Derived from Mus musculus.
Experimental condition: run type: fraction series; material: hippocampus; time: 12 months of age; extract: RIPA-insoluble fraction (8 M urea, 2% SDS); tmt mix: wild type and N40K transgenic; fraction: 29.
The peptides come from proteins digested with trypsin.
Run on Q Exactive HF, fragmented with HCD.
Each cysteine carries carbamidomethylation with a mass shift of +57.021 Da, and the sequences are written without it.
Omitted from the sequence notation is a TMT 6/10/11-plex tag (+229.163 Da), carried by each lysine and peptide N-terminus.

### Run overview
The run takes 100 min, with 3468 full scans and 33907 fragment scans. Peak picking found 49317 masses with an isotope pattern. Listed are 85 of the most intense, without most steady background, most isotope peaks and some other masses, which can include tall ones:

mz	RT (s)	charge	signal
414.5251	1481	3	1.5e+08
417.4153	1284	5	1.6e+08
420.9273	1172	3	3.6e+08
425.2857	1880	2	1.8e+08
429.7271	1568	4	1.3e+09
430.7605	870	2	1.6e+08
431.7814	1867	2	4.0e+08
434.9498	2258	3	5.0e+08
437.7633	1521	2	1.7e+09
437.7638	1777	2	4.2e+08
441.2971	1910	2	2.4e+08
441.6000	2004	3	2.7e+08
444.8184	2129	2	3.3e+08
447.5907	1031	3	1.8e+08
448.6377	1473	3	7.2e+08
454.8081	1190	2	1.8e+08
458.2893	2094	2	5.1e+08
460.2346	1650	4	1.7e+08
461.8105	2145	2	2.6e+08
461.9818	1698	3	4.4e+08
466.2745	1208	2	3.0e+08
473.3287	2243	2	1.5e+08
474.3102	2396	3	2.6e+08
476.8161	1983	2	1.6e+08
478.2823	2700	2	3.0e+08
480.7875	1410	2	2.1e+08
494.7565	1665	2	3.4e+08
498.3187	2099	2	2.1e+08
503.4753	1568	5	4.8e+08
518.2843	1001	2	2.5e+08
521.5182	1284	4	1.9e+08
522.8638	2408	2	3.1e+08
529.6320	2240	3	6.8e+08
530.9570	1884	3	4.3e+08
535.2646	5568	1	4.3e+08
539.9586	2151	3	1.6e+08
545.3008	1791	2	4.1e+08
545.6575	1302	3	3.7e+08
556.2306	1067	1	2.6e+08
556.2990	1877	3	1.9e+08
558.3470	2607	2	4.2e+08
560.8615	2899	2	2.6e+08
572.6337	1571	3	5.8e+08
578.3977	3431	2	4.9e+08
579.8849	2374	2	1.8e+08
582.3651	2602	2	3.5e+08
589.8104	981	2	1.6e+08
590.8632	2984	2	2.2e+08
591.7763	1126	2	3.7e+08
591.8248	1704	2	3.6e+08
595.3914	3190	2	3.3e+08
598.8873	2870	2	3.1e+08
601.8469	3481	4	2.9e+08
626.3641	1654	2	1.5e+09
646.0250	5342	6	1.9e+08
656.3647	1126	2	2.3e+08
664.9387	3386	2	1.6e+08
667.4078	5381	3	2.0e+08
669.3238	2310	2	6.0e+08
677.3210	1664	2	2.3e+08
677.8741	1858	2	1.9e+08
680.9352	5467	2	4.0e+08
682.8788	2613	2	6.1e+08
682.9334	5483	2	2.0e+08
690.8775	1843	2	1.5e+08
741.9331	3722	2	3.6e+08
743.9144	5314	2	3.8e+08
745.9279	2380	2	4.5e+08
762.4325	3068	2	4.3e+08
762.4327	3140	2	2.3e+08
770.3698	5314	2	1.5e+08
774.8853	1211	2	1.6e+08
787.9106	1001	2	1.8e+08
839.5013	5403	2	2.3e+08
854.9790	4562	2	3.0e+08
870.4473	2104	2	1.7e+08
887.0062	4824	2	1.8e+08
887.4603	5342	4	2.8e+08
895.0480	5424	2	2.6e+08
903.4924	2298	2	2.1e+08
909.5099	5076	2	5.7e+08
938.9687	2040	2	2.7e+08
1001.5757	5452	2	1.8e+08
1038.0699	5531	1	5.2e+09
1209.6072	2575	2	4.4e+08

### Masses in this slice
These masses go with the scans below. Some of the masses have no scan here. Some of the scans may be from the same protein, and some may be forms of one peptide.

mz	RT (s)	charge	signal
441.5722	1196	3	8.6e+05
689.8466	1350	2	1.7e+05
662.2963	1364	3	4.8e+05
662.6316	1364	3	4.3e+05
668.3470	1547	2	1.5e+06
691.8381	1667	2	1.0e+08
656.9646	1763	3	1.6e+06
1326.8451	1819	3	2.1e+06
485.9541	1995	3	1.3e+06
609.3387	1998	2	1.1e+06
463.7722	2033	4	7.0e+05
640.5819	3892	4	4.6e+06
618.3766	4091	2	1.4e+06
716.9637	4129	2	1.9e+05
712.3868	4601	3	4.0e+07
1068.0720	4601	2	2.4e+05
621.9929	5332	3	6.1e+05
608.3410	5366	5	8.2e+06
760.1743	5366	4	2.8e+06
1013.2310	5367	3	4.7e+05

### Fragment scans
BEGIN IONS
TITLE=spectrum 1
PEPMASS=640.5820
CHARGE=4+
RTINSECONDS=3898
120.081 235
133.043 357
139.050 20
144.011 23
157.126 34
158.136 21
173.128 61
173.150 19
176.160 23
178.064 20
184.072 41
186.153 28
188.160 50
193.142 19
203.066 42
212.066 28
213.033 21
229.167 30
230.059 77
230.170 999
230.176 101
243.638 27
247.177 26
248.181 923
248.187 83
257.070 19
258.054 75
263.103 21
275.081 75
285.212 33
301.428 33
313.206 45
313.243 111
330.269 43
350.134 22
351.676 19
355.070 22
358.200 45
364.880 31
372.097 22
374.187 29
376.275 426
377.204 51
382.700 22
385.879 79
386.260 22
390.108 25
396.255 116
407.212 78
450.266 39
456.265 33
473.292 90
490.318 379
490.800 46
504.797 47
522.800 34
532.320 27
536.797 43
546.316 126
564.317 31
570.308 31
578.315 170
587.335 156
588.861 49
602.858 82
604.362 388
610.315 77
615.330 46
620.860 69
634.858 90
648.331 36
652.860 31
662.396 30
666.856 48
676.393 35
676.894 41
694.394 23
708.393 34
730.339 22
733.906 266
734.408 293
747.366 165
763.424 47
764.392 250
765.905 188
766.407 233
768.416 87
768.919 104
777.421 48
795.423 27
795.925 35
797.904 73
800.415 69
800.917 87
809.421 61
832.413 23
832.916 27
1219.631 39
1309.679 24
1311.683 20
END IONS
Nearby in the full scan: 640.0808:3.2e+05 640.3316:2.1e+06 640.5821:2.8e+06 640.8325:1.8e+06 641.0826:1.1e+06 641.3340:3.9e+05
What each peak is: 376.28 [y1 +K], 490.32 [y2 +N], 604.36 [y3 +N], 764.39 [y4 +C], 382.70 [y4^2], 377.20 [b1 +M[Oxidation]], 730.34 [b4 +HES], 473.29 [y2-NH3], 587.34 [y3-NH3], 747.37 [y4-NH3], 374.19 [y4-NH3^2], 450.27 [b2-CH4SO], 832.41 [b10-NH3^2], 350.13 [int. FDS], 120.08 [immonium F], 133.04 [immonium C(cam)], 230.17 [whole tag], 832.92 [b10-NH3^2 iso1]
Leading candidate: M[Oxidation]HESMKLFDSICNNK picked at isotope +2 0.70; alternatively something unlisted 0.30

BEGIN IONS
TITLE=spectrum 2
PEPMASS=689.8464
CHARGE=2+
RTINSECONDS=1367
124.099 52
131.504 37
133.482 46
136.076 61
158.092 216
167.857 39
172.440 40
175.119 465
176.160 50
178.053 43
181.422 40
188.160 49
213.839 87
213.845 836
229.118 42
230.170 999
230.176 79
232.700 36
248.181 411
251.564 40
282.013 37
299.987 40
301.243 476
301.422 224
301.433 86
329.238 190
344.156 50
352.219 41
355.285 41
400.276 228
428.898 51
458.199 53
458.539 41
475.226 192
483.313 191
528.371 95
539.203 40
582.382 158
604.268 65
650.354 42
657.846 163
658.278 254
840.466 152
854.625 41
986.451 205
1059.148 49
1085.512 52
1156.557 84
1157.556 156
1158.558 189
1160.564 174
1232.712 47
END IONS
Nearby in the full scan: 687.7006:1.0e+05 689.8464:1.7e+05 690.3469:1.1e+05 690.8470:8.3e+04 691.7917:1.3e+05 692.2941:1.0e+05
What each peak is: 175.12 [y1 +R], 475.23 [y4 +NGE], 604.27 [y5 +E], 329.24 [b1 +V], 400.28 [b2 +A], 158.09 [y1-NH3], 344.16 [y3-NH3], 458.20 [y4-NH3], 986.45 [y9-CH4SO], 483.31 [b3-CH4SO], 582.38 [b4-CH4SO], 840.47 [b6-CH4SO], 301.24 [a1], 657.85 [parent-CH4SO^2], 230.17 [whole tag]
Leading candidate: VAM[Oxidation]VEENGER 0.99

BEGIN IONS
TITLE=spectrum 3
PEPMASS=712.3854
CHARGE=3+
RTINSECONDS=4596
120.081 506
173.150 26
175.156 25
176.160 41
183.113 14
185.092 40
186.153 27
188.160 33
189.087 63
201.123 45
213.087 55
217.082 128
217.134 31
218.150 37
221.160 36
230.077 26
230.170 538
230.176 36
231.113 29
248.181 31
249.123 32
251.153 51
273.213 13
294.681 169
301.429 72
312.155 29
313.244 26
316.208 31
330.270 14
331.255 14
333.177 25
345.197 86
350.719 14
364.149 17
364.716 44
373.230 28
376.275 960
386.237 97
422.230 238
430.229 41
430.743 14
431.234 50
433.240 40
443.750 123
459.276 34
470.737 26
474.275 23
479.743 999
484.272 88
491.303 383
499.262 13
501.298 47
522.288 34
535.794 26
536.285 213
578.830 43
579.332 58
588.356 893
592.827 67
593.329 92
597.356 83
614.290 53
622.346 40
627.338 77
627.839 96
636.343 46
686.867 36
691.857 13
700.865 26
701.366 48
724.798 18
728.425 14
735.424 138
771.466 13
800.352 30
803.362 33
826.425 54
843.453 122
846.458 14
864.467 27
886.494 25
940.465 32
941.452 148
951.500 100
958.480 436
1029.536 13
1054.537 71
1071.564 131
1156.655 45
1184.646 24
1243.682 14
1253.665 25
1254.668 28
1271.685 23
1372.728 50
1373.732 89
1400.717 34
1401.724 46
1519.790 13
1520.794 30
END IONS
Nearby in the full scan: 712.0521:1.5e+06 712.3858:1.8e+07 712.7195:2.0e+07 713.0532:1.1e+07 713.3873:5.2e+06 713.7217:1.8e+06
What each peak is: 376.28 [y1 +K], 491.30 [y2 +D], 588.36 [y3 +P], 294.68 [y3^2], 735.42 [y4 +F], 864.47 [y5 +E], 951.50 [y6 +S], 345.20 [b1 +D], 501.30 [b2 +R], 251.15 [b2^2], 728.43 [b4 +IN], 364.72 [b4^2], 843.45 [b5 +D], 422.23 [b5^2], 958.48 [b6 +D], 479.74 [b6^2], 1071.56 [b7 +L], 536.29 [b7^2], 1184.65 [b8 +I], 592.83 [b8^2], 1271.69 [b9 +S], 636.34 [b9^2], 1400.72 [b10 +E], 700.87 [b10^2], 474.28 [y2-NH3], 846.46 [y5-H2O], 484.27 [b2-NH3], 597.36 [b3-NH3], 826.43 [b5-NH3], 940.47 [b6-H2O], 941.45 [b6-NH3], 470.74 [b6-H2O^2], 1054.54 [b7-NH3], 1253.67 [b9-H2O], 627.34 [b9-H2O^2], 691.86 [b10-H2O^2], 1156.66 [a8], 1243.68 [a9], 1372.73 [a10], 183.11 [int. IS-H2O], 185.09 [int. PD-CO], 189.09 [int. SE-CO], 201.12 [int. IS], 213.09 [int. PD], 217.08 [int. SE], 230.08 [int. ND], 364.15 [int. SEF], 499.26 [int. RIND], 120.08 [immonium F], 230.17 [whole tag], 593.33 [b8^2 iso1], 627.84 [b9-H2O^2 iso1], 1254.67 [b9-H2O iso1], 1401.72 [b10 iso1]
Leading candidate: DRINDDLISEFPDK 0.99

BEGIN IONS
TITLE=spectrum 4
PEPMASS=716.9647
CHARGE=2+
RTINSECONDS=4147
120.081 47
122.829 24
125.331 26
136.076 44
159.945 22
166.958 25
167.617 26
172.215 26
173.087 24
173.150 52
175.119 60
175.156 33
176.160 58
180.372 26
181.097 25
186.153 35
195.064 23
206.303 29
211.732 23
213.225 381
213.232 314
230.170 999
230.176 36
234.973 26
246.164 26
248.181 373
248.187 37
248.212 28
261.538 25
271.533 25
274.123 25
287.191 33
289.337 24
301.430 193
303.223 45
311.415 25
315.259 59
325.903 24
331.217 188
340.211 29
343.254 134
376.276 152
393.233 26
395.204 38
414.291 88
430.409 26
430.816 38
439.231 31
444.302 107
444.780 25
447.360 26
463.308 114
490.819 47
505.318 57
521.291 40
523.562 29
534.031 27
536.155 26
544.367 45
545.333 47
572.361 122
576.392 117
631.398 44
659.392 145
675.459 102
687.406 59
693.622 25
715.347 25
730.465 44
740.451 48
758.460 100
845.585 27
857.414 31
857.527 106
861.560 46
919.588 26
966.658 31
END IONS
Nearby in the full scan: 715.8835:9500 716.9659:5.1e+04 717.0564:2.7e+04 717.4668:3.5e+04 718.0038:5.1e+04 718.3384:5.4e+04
What each peak is: 376.28 [y1 +K], 463.31 [y2 +S], 576.39 [y3 +L], 675.46 [y4 +V], 861.56 [y6 +SV], 331.22 [b1 +T], 444.30 [b2 +L], 572.36 [b3 +Q], 659.39 [b4 +S], 758.46 [b5 +V], 857.53 [b6 +V], 740.45 [b5-H2O], 303.22 [a1], 544.37 [a3], 631.40 [a4], 730.47 [a5], 230.17 [whole tag]
Leading candidate: TLQSVVLSK 0.99

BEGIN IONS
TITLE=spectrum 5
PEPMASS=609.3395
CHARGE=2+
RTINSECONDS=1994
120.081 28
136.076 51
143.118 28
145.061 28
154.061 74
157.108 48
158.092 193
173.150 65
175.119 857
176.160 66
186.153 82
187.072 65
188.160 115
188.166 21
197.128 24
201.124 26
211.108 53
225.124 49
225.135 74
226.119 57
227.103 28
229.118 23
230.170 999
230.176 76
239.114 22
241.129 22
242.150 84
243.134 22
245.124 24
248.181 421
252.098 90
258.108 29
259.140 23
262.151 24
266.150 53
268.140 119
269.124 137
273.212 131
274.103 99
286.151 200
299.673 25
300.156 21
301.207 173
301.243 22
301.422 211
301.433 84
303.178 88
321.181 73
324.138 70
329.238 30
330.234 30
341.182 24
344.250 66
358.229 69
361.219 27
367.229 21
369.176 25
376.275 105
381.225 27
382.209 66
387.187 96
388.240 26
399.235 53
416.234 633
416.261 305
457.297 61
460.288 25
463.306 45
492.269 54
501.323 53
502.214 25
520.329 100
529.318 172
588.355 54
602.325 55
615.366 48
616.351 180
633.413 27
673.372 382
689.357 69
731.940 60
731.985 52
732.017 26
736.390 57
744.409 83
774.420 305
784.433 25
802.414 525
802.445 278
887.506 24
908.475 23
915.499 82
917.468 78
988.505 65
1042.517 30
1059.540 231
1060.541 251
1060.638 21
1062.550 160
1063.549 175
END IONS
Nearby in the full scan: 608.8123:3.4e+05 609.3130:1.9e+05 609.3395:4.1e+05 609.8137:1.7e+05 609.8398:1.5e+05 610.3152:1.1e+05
What each peak is: 175.12 [y1 +R], 303.18 [y2 +Q], 416.26 [y3 +L], 602.33 [y5 +GE], 689.36 [y6 +S], 802.45 [y7 +L], 917.47 [y8 +D], 301.21 [b1 +A], 416.23 [b2 +D], 529.32 [b3 +L], 616.35 [b4 +S], 673.37 [b5 +G], 802.41 [b6 +E], 915.50 [b7 +L], 157.11 [y1-H2O], 158.09 [y1-NH3], 286.15 [y2-NH3], 399.24 [y3-NH3], 784.43 [y7-H2O], 273.21 [a1], 388.24 [a2], 501.32 [a3], 588.36 [a4], 774.42 [a6], 887.51 [a7], 145.06 [int. SG], 187.07 [int. GE], 201.12 [int. LS], 225.12 [int. EL-H2O], 229.12 [int. DL], 242.15 [int. LQ], 243.13 [int. EL], 274.10 [int. SGE], 300.16 [int. GEL], 387.19 [int. LSGE], 230.17 [whole tag]
Leading candidate: ADLSGELQR 0.99

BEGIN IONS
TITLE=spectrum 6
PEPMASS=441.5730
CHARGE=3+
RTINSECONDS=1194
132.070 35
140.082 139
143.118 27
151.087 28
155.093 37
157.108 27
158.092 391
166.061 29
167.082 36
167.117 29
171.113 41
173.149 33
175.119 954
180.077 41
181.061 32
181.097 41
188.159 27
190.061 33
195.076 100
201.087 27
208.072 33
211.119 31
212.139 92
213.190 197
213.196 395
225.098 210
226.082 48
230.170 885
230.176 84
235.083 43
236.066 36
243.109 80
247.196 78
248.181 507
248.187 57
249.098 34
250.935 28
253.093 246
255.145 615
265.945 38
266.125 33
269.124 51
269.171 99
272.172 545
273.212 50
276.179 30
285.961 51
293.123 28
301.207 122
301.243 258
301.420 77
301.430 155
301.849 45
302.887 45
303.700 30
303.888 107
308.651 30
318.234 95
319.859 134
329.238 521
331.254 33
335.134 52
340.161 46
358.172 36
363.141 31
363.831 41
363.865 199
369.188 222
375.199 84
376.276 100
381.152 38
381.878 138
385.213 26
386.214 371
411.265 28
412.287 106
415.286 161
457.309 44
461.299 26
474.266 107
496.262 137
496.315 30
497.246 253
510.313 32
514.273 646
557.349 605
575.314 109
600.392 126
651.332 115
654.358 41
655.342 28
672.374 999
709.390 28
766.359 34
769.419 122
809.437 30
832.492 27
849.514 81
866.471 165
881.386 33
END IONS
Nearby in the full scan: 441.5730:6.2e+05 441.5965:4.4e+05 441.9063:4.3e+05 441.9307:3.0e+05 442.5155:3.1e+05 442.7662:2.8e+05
What each peak is: 175.12 [y1 +R], 272.17 [y2 +P], 386.21 [y3 +N], 514.27 [y4 +Q], 651.33 [y5 +H], 766.36 [y6 +D], 881.39 [y7 +D], 329.24 [b1 +V], 557.35 [b3 +LD], 672.37 [b4 +D], 809.44 [b5 +H], 157.11 [y1-H2O], 158.09 [y1-NH3], 255.15 [y2-NH3], 369.19 [y3-NH3], 496.26 [y4-H2O], 497.25 [y4-NH3], 301.24 [a1], 225.10 [int. DH-CO], 243.11 [int. QN], 253.09 [int. DH], 266.13 [int. HQ], 340.16 [int. QNP], 381.15 [int. DHQ], 230.17 [whole tag]
Leading candidate: VLDDHQNPR 0.99

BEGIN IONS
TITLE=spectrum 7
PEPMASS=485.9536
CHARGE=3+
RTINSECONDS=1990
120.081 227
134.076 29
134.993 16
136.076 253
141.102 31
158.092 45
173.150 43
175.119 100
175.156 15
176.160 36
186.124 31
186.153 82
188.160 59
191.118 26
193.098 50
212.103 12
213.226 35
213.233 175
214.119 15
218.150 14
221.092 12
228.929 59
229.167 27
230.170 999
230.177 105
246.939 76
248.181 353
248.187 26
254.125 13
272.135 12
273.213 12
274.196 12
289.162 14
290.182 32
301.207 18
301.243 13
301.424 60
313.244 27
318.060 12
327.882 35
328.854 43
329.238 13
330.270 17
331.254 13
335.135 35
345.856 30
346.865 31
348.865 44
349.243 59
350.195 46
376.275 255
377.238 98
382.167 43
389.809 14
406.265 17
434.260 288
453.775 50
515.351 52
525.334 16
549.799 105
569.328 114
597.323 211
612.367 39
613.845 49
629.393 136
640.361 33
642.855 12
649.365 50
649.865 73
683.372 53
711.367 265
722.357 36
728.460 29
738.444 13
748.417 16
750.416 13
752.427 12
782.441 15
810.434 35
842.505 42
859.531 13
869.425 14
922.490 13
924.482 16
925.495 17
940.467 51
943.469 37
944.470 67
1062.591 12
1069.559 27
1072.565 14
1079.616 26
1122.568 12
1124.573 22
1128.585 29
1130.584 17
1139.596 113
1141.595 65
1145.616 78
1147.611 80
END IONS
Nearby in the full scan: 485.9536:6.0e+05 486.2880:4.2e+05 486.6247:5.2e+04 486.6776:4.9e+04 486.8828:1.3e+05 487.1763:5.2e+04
What each peak is: 376.28 [y1 +K], 859.53 [y5], 1079.62 [y7 +GY], 377.24 [b1 +F], 434.26 [b2 +G], 597.32 [b3 +Y], 711.37 [b4 +N], 810.43 [b5 +V], 924.48 [b6 +N], 515.35 [y2-NH3], 629.39 [y3-NH3], 728.46 [y4-NH3], 842.51 [y5-NH3], 1062.59 [y7-NH3], 349.24 [a1], 406.27 [a2], 569.33 [a3], 683.37 [a4], 782.44 [a5], 335.14 [int. GYN], 120.08 [immonium F], 136.08 [immonium Y], 230.17 [whole tag]
Leading candidate: FGYNVNRK 0.99

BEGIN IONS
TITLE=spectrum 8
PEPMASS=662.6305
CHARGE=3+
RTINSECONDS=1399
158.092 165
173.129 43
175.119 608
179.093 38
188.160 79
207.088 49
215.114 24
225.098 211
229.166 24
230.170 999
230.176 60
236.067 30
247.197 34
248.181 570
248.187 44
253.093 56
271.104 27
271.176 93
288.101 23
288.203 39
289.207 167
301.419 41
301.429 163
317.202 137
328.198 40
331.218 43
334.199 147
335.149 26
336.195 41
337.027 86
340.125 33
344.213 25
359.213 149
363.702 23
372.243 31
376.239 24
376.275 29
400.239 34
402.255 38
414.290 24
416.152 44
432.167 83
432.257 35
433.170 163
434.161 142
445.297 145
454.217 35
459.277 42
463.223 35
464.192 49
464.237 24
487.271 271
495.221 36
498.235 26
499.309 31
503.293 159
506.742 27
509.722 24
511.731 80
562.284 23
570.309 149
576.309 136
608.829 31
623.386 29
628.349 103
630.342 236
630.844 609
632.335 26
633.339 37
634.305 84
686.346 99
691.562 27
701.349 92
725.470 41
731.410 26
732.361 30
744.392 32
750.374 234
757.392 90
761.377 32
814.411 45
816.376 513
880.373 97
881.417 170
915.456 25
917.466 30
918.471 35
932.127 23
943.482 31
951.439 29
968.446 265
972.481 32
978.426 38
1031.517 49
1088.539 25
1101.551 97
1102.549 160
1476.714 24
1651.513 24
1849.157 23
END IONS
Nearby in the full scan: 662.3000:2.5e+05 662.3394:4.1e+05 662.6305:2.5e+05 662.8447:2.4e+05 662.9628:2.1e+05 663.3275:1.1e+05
What each peak is: 175.12 [y1 +R], 288.20 [y2 +L], 432.26 [y4 +GS], 576.31 [y6 +GS], 750.37 [y8 +SS], 881.42 [y9 +M], 968.45 [y10 +S], 359.21 [b1 +E], 487.27 [b2 +Q], 634.31 [b3 +M[Oxidation]], 880.37 [b5 +MN[Deamidated]], 158.09 [y1-NH3], 271.18 [y2-NH3], 732.36 [y8-H2O], 570.31 [b3-CH4SO], 701.35 [b4-CH4SO], 816.38 [b5-CH4SO], 331.22 [a1], 459.28 [a2], 340.13 [int. N[Deamidated]HS], 230.17 [whole tag]
Leading candidate: EQM[Oxidation]MN[Deamidated]HSMSSGSGSLR picked at isotope +1 0.90

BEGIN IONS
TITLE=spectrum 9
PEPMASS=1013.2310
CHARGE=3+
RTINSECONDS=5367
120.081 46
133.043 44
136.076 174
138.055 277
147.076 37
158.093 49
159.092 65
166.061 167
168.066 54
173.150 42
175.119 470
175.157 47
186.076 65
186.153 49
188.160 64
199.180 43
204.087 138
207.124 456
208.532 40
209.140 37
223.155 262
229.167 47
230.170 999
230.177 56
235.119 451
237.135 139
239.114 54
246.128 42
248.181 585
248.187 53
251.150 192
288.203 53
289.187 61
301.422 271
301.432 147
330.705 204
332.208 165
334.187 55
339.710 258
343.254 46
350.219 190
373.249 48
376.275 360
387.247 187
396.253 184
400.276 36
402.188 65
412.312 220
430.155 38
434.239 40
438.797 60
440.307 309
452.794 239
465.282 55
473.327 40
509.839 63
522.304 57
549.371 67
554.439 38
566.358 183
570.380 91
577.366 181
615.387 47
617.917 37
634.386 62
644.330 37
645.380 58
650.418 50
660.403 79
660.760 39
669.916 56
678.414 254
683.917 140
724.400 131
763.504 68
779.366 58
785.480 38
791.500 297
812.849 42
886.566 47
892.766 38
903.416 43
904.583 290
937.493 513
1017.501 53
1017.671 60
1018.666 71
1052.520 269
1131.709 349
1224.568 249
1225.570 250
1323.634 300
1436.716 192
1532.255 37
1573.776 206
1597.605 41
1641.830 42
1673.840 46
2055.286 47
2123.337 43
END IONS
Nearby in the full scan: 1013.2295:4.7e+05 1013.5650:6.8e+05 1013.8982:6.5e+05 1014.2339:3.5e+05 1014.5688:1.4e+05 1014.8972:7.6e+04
What each peak is: 175.12 [y1 +R], 288.20 [y2 +I], 522.30 [y4 +AY], 937.49 [y8], 1052.52 [y9 +D], 1224.57 [y11 +GD], 1323.63 [y12 +V], 1436.72 [y13 +L], 1573.78 [y14 +H], 440.31 [b2 +PI], 577.37 [b3 +H], 289.19 [b3^2], 678.41 [b4 +T], 339.71 [b4^2], 791.50 [b5 +I], 396.25 [b5^2], 904.58 [b6 +I], 452.79 [b6^2], 1017.67 [b7 +L], 1131.71 [b8 +N], 566.36 [b8^2], 158.09 [y1-NH3], 434.24 [y3-NH3], 660.40 [b4-H2O], 330.71 [b4-H2O^2], 387.25 [b5-H2O^2], 886.57 [b6-H2O], 412.31 [a2], 549.37 [a3], 650.42 [a4], 763.50 [a5], 207.12 [int. PH-CO], 209.14 [int. HV-CO], 223.16 [int. IH-CO], 235.12 [int. PH], 237.14 [int. HV], 239.11 [int. HT], 251.15 [int. IH], 334.19 [int. PHV], 350.22 [int. VHL], 465.28 [int. IHTI], 133.04 [immonium C(cam)], 136.08 [immonium Y], 230.17 [whole tag], 1018.67 [b7 iso1], 1225.57 [y11 iso1]
Leading candidate: PIHTIILNPHVHLVGDDAACIAYIR 0.99

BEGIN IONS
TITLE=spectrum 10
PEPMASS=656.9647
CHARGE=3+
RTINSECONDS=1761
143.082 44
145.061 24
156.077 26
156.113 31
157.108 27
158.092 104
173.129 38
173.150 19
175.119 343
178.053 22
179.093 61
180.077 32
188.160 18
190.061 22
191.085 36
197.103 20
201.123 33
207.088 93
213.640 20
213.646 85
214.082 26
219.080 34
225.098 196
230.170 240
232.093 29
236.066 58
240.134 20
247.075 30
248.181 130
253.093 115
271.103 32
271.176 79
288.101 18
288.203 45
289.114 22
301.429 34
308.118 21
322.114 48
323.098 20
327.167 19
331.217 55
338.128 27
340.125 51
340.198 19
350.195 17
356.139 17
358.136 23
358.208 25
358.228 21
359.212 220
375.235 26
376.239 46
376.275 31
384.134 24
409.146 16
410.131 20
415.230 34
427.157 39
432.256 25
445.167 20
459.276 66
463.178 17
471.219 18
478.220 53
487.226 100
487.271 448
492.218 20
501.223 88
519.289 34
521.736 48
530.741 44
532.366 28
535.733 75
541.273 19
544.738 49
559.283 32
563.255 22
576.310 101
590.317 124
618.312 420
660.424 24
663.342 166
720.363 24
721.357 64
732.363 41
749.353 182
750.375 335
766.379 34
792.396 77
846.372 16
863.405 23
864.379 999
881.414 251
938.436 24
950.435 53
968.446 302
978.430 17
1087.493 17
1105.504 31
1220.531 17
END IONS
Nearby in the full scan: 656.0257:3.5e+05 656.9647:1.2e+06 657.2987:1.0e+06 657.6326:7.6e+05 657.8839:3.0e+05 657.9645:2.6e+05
What each peak is: 175.12 [y1 +R], 288.20 [y2 +L], 375.24 [y3 +S], 432.26 [y4 +G], 519.29 [y5 +S], 576.31 [y6 +G], 663.34 [y7 +S], 750.38 [y8 +S], 881.41 [y9 +M], 968.45 [y10 +S], 1105.50 [y11 +H], 1220.53 [y12 +N[Deamidated]], 359.21 [b1 +E], 487.27 [b2 +Q], 618.31 [b3 +M], 749.35 [b4 +M], 864.38 [b5 +N[Deamidated]], 501.22 [b6^2 +H], 544.74 [b7^2 +S], 157.11 [y1-H2O], 158.09 [y1-NH3], 271.18 [y2-NH3], 358.21 [y3-NH3], 415.23 [y4-NH3], 559.28 [y6-NH3], 732.36 [y8-H2O], 863.41 [y9-H2O], 950.44 [y10-H2O], 1087.49 [y11-H2O], 846.37 [b5-H2O], 492.22 [b6-H2O^2], 535.73 [b7-H2O^2], 331.22 [a1], 459.28 [a2], 590.32 [a3], 721.36 [a4], 145.06 [int. SG], 173.13 [int. SL-CO], 191.09 [int. SM-CO], 197.10 [int. HS-CO], 201.12 [int. SL], 207.09 [int. HS-H2O], 214.08 [int. SSG-H2O], 219.08 [int. SM], 225.10 [int. HS], 232.09 [int. SSG], 247.08 [int. MN[Deamidated]], 253.09 [int. N[Deamidated]H], 289.11 [int. SGSG], 322.11 [int. N[Deamidated]HS-H2O], 338.13 [int. HSM-H2O], 340.13 [int. N[Deamidated]HS], 356.14 [int. HSM], 384.13 [int. MN[Deamidated]H], 230.17 [whole tag]
Leading candidate: EQMMN[Deamidated]HSMSSGSGSLR 0.99

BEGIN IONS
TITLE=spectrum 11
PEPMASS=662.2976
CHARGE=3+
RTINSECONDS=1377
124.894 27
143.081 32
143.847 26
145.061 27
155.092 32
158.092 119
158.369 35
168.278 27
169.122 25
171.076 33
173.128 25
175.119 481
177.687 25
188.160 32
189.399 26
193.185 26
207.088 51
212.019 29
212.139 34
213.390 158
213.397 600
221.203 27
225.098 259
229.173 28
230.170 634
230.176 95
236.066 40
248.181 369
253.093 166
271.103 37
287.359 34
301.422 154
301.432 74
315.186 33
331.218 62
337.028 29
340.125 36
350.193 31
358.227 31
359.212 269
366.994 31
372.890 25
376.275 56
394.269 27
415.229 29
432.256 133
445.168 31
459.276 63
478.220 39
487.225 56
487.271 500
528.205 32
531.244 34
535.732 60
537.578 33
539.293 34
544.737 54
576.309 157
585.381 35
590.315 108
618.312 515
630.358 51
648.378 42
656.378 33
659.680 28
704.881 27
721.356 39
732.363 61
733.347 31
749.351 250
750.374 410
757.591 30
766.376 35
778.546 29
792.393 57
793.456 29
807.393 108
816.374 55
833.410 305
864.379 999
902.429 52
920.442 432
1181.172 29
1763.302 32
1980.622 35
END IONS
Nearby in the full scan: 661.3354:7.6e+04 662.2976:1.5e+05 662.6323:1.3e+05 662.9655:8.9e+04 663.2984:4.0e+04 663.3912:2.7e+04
Compared with scan 10, this peptide measures about 16.00 Da heavier. Shared peaks include that scan's b3, b4, b5, b7^2, y1, y4, y6 and y8.
What each peak is: 175.12 [y1 +R], 432.26 [y4 +GSL], 576.31 [y6 +GS], 750.37 [y8 +SS], 359.21 [b1 +E], 487.27 [b2 +Q], 618.31 [b3 +M], 749.35 [b4 +M], 864.38 [b5 +N[Deamidated]], 544.74 [b7^2 +HS], 158.09 [y1-NH3], 415.23 [y4-NH3], 732.36 [y8-H2O], 733.35 [y8-NH3], 833.41 [y9-CH4SO], 920.44 [y10-CH4SO], 535.73 [b7-H2O^2], 331.22 [a1], 459.28 [a2], 590.32 [a3], 721.36 [a4], 145.06 [int. SG], 207.09 [int. HS-H2O], 225.10 [int. HS], 253.09 [int. N[Deamidated]H], 340.13 [int. N[Deamidated]HS], 230.17 [whole tag]
Leading candidate: EQMMN[Deamidated]HSM[Oxidation]SSGSGSLR 0.90

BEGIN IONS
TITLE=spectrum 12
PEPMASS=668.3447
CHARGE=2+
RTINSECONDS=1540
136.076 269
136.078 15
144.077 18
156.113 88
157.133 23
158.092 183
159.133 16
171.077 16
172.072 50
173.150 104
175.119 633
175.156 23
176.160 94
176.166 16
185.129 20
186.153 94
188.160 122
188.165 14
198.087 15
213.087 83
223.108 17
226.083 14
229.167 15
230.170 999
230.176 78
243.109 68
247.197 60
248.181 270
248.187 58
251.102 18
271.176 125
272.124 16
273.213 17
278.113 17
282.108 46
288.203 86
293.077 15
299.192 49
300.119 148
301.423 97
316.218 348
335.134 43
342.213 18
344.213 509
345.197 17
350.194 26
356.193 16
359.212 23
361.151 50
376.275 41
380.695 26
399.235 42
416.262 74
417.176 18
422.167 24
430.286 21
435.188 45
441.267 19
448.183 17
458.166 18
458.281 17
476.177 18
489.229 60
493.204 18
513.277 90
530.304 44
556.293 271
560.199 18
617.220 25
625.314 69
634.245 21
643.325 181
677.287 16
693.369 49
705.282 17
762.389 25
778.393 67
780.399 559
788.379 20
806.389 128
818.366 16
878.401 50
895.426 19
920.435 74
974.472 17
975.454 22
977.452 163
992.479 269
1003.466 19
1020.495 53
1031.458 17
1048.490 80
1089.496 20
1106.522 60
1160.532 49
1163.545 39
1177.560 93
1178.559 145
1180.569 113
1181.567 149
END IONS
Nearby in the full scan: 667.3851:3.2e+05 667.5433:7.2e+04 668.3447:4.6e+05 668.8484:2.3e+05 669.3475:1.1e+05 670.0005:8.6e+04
What each peak is: 175.12 [y1 +R], 288.20 [y2 +I], 416.26 [y4 +GA], 530.30 [y5 +N], 693.37 [y6 +Y], 780.40 [y7 +S], 895.43 [y8 +D], 992.48 [y9 +P], 344.21 [b1 +N], 441.27 [b2 +P], 556.29 [b3 +D], 643.33 [b4 +S], 806.39 [b5 +Y], 920.44 [b6 +N], 977.45 [b7 +G], 1048.49 [b8 +A], 158.09 [y1-NH3], 271.18 [y2-NH3], 342.21 [y3-NH3], 399.24 [y4-NH3], 513.28 [y5-NH3], 762.39 [y7-H2O], 878.40 [y8-NH3], 974.47 [y9-H2O], 975.45 [y9-NH3], 625.31 [b4-H2O], 788.38 [b5-H2O], 1031.46 [b8-NH3], 316.22 [a1], 778.39 [a5], 1020.50 [a8], 144.08 [int. NG-CO], 157.13 [int. AI-CO], 172.07 [int. NG], 185.13 [int. AI], 213.09 [int. PD], 223.11 [int. SY-CO], 243.11 [int. NGA], 251.10 [int. SY], 278.11 [int. YN], 282.11 [int. PDS-H2O], 300.12 [int. PDS], 335.13 [int. YNG], 356.19 [int. NGAI], 422.17 [int. SYNG], 634.25 [int. PDSYNG], 136.08 [immonium Y], 230.17 [whole tag]
Leading candidate: NPDSYNGAIR 0.99

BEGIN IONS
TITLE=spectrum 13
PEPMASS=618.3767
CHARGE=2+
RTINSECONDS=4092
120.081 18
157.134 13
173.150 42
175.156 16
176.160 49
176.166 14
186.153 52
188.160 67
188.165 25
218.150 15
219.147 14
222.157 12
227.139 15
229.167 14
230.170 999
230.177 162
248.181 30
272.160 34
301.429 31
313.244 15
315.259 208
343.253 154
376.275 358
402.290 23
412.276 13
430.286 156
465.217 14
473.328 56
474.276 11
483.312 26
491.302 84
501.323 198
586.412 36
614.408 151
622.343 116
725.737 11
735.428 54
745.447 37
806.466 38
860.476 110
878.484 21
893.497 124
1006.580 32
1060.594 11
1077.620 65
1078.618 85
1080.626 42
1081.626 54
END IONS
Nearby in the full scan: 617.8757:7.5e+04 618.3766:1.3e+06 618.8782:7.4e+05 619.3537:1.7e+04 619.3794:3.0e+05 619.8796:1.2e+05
What each peak is: 376.28 [y1 +K], 491.30 [y2 +D], 622.34 [y3 +M], 735.43 [y4 +L], 806.47 [y5 +A], 893.50 [y6 +S], 343.25 [b1 +I], 430.29 [b2 +S], 501.32 [b3 +A], 614.41 [b4 +L], 745.45 [b5 +M], 860.48 [b6 +D], 474.28 [y2-NH3], 412.28 [b2-H2O], 483.31 [b3-H2O], 315.26 [a1], 402.29 [a2], 473.33 [a3], 586.41 [a4], 272.16 [int. SAL], 230.17 [whole tag]
Leading candidate: ISALMDK 0.99

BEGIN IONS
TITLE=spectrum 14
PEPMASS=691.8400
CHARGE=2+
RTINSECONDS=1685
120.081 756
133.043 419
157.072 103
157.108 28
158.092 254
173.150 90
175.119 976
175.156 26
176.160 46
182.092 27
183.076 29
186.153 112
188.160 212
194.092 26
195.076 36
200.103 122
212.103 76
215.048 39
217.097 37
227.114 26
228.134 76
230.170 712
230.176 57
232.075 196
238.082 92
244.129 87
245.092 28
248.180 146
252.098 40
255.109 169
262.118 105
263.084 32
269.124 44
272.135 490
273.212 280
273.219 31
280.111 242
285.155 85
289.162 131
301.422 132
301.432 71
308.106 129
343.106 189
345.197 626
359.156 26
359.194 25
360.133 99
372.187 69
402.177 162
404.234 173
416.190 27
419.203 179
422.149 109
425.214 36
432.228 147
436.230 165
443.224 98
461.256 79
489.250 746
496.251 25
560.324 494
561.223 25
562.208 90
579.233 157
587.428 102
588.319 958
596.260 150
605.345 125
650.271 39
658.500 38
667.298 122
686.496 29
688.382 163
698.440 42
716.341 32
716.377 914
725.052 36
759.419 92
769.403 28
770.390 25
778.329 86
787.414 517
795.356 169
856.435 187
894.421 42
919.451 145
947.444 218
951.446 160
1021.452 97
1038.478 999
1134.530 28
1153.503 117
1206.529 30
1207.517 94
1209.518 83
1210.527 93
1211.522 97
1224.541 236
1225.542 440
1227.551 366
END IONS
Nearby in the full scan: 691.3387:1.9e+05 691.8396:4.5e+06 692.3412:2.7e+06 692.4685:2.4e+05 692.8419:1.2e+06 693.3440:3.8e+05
What each peak is: 175.12 [y1 +R], 289.16 [y2 +N], 436.23 [y3 +F], 596.26 [y4 +C], 667.30 [y5 +A], 795.36 [y6 +Q], 894.42 [y7 +V], 951.45 [y8 +G], 1038.48 [y9 +S], 345.20 [b1 +D], 432.23 [b2 +S], 489.25 [b3 +G], 588.32 [b4 +V], 716.38 [b5 +Q], 787.41 [b6 +A], 947.44 [b7 +C], 157.11 [y1-H2O], 158.09 [y1-NH3], 272.14 [y2-NH3], 419.20 [y3-NH3], 579.23 [y4-NH3], 650.27 [y5-NH3], 778.33 [y6-NH3], 1021.45 [y9-NH3], 769.40 [b6-H2O], 770.39 [b6-NH3], 404.23 [a2], 461.26 [a3], 560.32 [a4], 688.38 [a5], 759.42 [a6], 919.45 [a7], 200.10 [int. QA], 228.13 [int. VQ], 232.08 [int. AC], 244.13 [int. SGV], 262.12 [int. FN], 280.11 [int. CF-CO], 285.16 [int. GVQ], 308.11 [int. CF], 360.13 [int. QAC], 372.19 [int. SGVQ], 422.15 [int. CFN], 120.08 [immonium F], 133.04 [immonium C(cam)], 230.17 [whole tag]
Leading candidate: DSGVQACFNR 0.99

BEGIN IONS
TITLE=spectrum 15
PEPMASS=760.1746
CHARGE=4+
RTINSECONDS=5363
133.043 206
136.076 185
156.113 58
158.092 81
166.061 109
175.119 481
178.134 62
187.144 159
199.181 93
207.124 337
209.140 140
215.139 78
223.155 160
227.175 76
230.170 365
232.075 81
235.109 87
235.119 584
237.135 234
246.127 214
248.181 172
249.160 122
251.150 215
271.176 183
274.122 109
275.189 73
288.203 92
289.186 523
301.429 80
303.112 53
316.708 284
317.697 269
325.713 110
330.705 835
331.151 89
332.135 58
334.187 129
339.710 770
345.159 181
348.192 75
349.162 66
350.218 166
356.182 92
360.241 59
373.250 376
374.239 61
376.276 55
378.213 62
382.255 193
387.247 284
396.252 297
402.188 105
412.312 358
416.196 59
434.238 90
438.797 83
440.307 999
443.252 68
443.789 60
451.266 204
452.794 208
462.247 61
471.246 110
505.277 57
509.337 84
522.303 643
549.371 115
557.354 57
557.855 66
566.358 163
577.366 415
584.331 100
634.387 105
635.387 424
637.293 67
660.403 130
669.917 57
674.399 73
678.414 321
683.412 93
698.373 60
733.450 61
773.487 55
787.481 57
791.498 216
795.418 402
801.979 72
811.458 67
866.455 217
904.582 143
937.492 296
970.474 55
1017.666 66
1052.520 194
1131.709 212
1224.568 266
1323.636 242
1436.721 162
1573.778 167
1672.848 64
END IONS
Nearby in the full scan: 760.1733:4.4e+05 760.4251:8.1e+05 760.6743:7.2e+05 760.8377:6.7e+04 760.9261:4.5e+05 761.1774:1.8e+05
The same neutral mass as scan 9, in a different charge state and at about the same time. Shared peaks include scan 9's y2, y4, y8, y9, y11, y12, y13 and y14.
What each peak is: 175.12 [y1 +R], 288.20 [y2 +I], 451.27 [y3 +Y], 522.30 [y4 +A], 635.39 [y5 +I], 795.42 [y6 +C], 866.46 [y7 +A], 937.49 [y8 +A], 1052.52 [y9 +D], 1224.57 [y11 +GD], 1323.64 [y12 +V], 1436.72 [y13 +L], 1573.78 [y14 +H], 1672.85 [y15 +V], 440.31 [b2 +PI], 577.37 [b3 +H], 289.19 [b3^2], 678.41 [b4 +T], 339.71 [b4^2], 791.50 [b5 +I], 396.25 [b5^2], 904.58 [b6 +I], 452.79 [b6^2], 1017.67 [b7 +L], 509.34 [b7^2], 1131.71 [b8 +N], 566.36 [b8^2], 683.41 [b10^2 +PH], 158.09 [y1-NH3], 271.18 [y2-NH3], 434.24 [y3-NH3], 505.28 [y4-NH3], 660.40 [b4-H2O], 330.71 [b4-H2O^2], 773.49 [b5-H2O], 387.25 [b5-H2O^2], 443.79 [b6-H2O^2], 557.35 [b8-H2O^2], 412.31 [a2], 549.37 [a3], 187.14 [int. TI-CO], 199.18 [int. II-CO], 207.12 [int. PH-CO], 209.14 [int. HV-CO], 215.14 [int. TI], 223.16 [int. IH-CO], 227.18 [int. II], 232.08 [int. AC], 235.11 [int. AY], 235.12 [int. PH], 237.14 [int. HV], 246.13 [int. CI-CO], 251.15 [int. IH], 274.12 [int. CI], 303.11 [int. AAC], 334.19 [int. PHV], 345.16 [int. ACI], 348.19 [int. IAY], 349.16 [int. NPH], 350.22 [int. VHL], 416.20 [int. AACI], 462.25 [int. LNPH], 471.25 [int. PHVH], 584.33 [int. PHVHL], 133.04 [immonium C(cam)], 136.08 [immonium Y], 230.17 [whole tag], 557.86 [b8-H2O^2 iso1]
Leading candidate: PIHTIILNPHVHLVGDDAACIAYIR 0.99

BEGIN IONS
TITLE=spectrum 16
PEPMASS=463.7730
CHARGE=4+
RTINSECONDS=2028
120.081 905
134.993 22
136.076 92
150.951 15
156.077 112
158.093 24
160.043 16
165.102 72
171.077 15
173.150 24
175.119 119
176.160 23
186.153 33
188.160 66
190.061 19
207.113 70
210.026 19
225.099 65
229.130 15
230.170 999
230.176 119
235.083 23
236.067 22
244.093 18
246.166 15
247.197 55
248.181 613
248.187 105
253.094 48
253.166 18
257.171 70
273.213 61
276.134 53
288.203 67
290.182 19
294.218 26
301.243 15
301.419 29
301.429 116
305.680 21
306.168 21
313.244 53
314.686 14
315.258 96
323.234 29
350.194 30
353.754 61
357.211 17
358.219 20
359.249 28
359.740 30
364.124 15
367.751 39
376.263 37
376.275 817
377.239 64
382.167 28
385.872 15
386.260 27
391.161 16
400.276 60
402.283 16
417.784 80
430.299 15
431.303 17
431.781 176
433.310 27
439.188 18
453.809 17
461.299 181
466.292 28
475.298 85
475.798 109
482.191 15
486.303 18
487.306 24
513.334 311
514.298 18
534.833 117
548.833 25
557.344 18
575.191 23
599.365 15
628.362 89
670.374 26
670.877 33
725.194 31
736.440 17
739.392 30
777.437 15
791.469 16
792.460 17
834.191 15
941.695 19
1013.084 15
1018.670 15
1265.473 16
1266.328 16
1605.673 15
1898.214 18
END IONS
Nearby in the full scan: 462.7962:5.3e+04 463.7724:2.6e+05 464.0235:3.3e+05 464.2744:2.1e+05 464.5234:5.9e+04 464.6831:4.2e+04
What each peak is: 376.28 [y1 +K], 513.33 [y2 +H], 257.17 [y2^2], 628.36 [y3 +D], 314.69 [y3^2], 294.22 [b1^2 +K], 367.75 [b2^2 +F], 431.78 [b3^2 +Q], 475.30 [b4^2 +S], 548.83 [b5^2 +F], 670.37 [b7^2 +QD], 359.25 [y1-NH3], 305.68 [y3-H2O^2], 306.17 [y3-NH3^2], 739.39 [y4-NH3], 466.29 [b4-H2O^2], 391.16 [int. FQD], 120.08 [immonium F], 230.17 [whole tag], 670.88 [b7^2 iso1]
Leading candidate: KFQSFQDHK 0.99

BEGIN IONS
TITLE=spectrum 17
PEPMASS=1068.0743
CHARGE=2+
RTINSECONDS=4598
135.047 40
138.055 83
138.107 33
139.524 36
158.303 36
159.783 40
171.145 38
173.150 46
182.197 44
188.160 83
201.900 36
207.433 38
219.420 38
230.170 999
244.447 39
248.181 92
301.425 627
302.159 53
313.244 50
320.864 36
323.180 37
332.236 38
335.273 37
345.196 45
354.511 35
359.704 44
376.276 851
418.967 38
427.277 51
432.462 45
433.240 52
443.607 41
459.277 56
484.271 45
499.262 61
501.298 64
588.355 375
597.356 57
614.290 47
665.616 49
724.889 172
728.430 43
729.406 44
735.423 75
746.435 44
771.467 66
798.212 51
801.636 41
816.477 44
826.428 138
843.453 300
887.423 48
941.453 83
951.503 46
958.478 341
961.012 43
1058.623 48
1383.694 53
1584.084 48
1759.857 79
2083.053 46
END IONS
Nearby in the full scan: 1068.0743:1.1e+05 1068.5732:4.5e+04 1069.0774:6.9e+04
Same neutral mass as scan 3, in a different charge state and at about the same time. Recurring here: that scan's b2, b4, b5, b6, y1, y3, y4 and y6.
What each peak is: 376.28 [y1 +K], 588.36 [y3 +PD], 735.42 [y4 +F], 951.50 [y6 +SE], 345.20 [b1 +D], 501.30 [b2 +R], 728.43 [b4 +IN], 843.45 [b5 +D], 958.48 [b6 +D], 1759.86 [b13], 484.27 [b2-NH3], 597.36 [b3-NH3], 826.43 [b5-NH3], 941.45 [b6-NH3], 1383.69 [b10-NH3], 499.26 [int. RIND], 230.17 [whole tag]
Leading candidate: DRINDDLISEFPDK 0.99

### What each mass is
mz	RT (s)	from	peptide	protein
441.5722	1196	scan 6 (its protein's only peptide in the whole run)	VLDDHQNPR	Fbxo25 (rests on one peptide)
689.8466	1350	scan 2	VAM[Oxidation]VEENGER	Nudcd3
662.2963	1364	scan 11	EQMMN[Deamidated]HSM[Oxidation]SSGSGSLR	Dlg2
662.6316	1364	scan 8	EQM[Oxidation]MN[Deamidated]HSMSSGSGSLR picked at isotope +1	Dlg2
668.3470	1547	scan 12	NPDSYNGAIR	Nudcd3
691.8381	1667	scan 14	DSGVQACFNR	Gnai1
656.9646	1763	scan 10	EQMMN[Deamidated]HSMSSGSGSLR	Dlg2
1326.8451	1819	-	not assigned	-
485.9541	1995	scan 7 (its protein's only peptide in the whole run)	FGYNVNRK	Nop16 (rests on one peptide)
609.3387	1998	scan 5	ADLSGELQR	Dlg2
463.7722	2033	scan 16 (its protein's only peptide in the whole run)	KFQSFQDHK	Frg1 (rests on one peptide)
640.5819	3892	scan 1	M[Oxidation]HESMKLFDSICNNK picked at isotope +2 (uncertain)	Gnai1 (or a close relative), if the peptide is right
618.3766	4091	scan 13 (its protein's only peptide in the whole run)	ISALMDK	Chmp1b1 (or a close relative) (rests on one peptide)
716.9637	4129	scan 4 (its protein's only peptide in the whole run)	TLQSVVLSK	Msh2 (rests on one peptide)
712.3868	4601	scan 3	DRINDDLISEFPDK	Dlg2
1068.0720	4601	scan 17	DRINDDLISEFPDK	Dlg2
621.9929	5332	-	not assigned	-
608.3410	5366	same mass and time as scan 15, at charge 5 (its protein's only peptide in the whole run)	PIHTIILNPHVHLVGDDAACIAYIR	Camk2d (rests on one peptide)
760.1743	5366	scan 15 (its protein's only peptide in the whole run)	PIHTIILNPHVHLVGDDAACIAYIR	Camk2d (rests on one peptide)
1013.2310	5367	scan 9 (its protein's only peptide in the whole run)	PIHTIILNPHVHLVGDDAACIAYIR	Camk2d (rests on one peptide)

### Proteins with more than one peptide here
- Scans 2 and 12: 2 peptides of NudC domain-containing protein 3 (Nudcd3, Q8R1N4). These scans cover residues 180-189 and 228-237 of its 363 residues.
- Scans 3, 5, 8, 10, 11 and 17: 3 peptides of Disks large homolog 2 (Dlg2, Q91XM9). These scans cover residues 455-463, 517-532 and 673-686 of its 852 residues.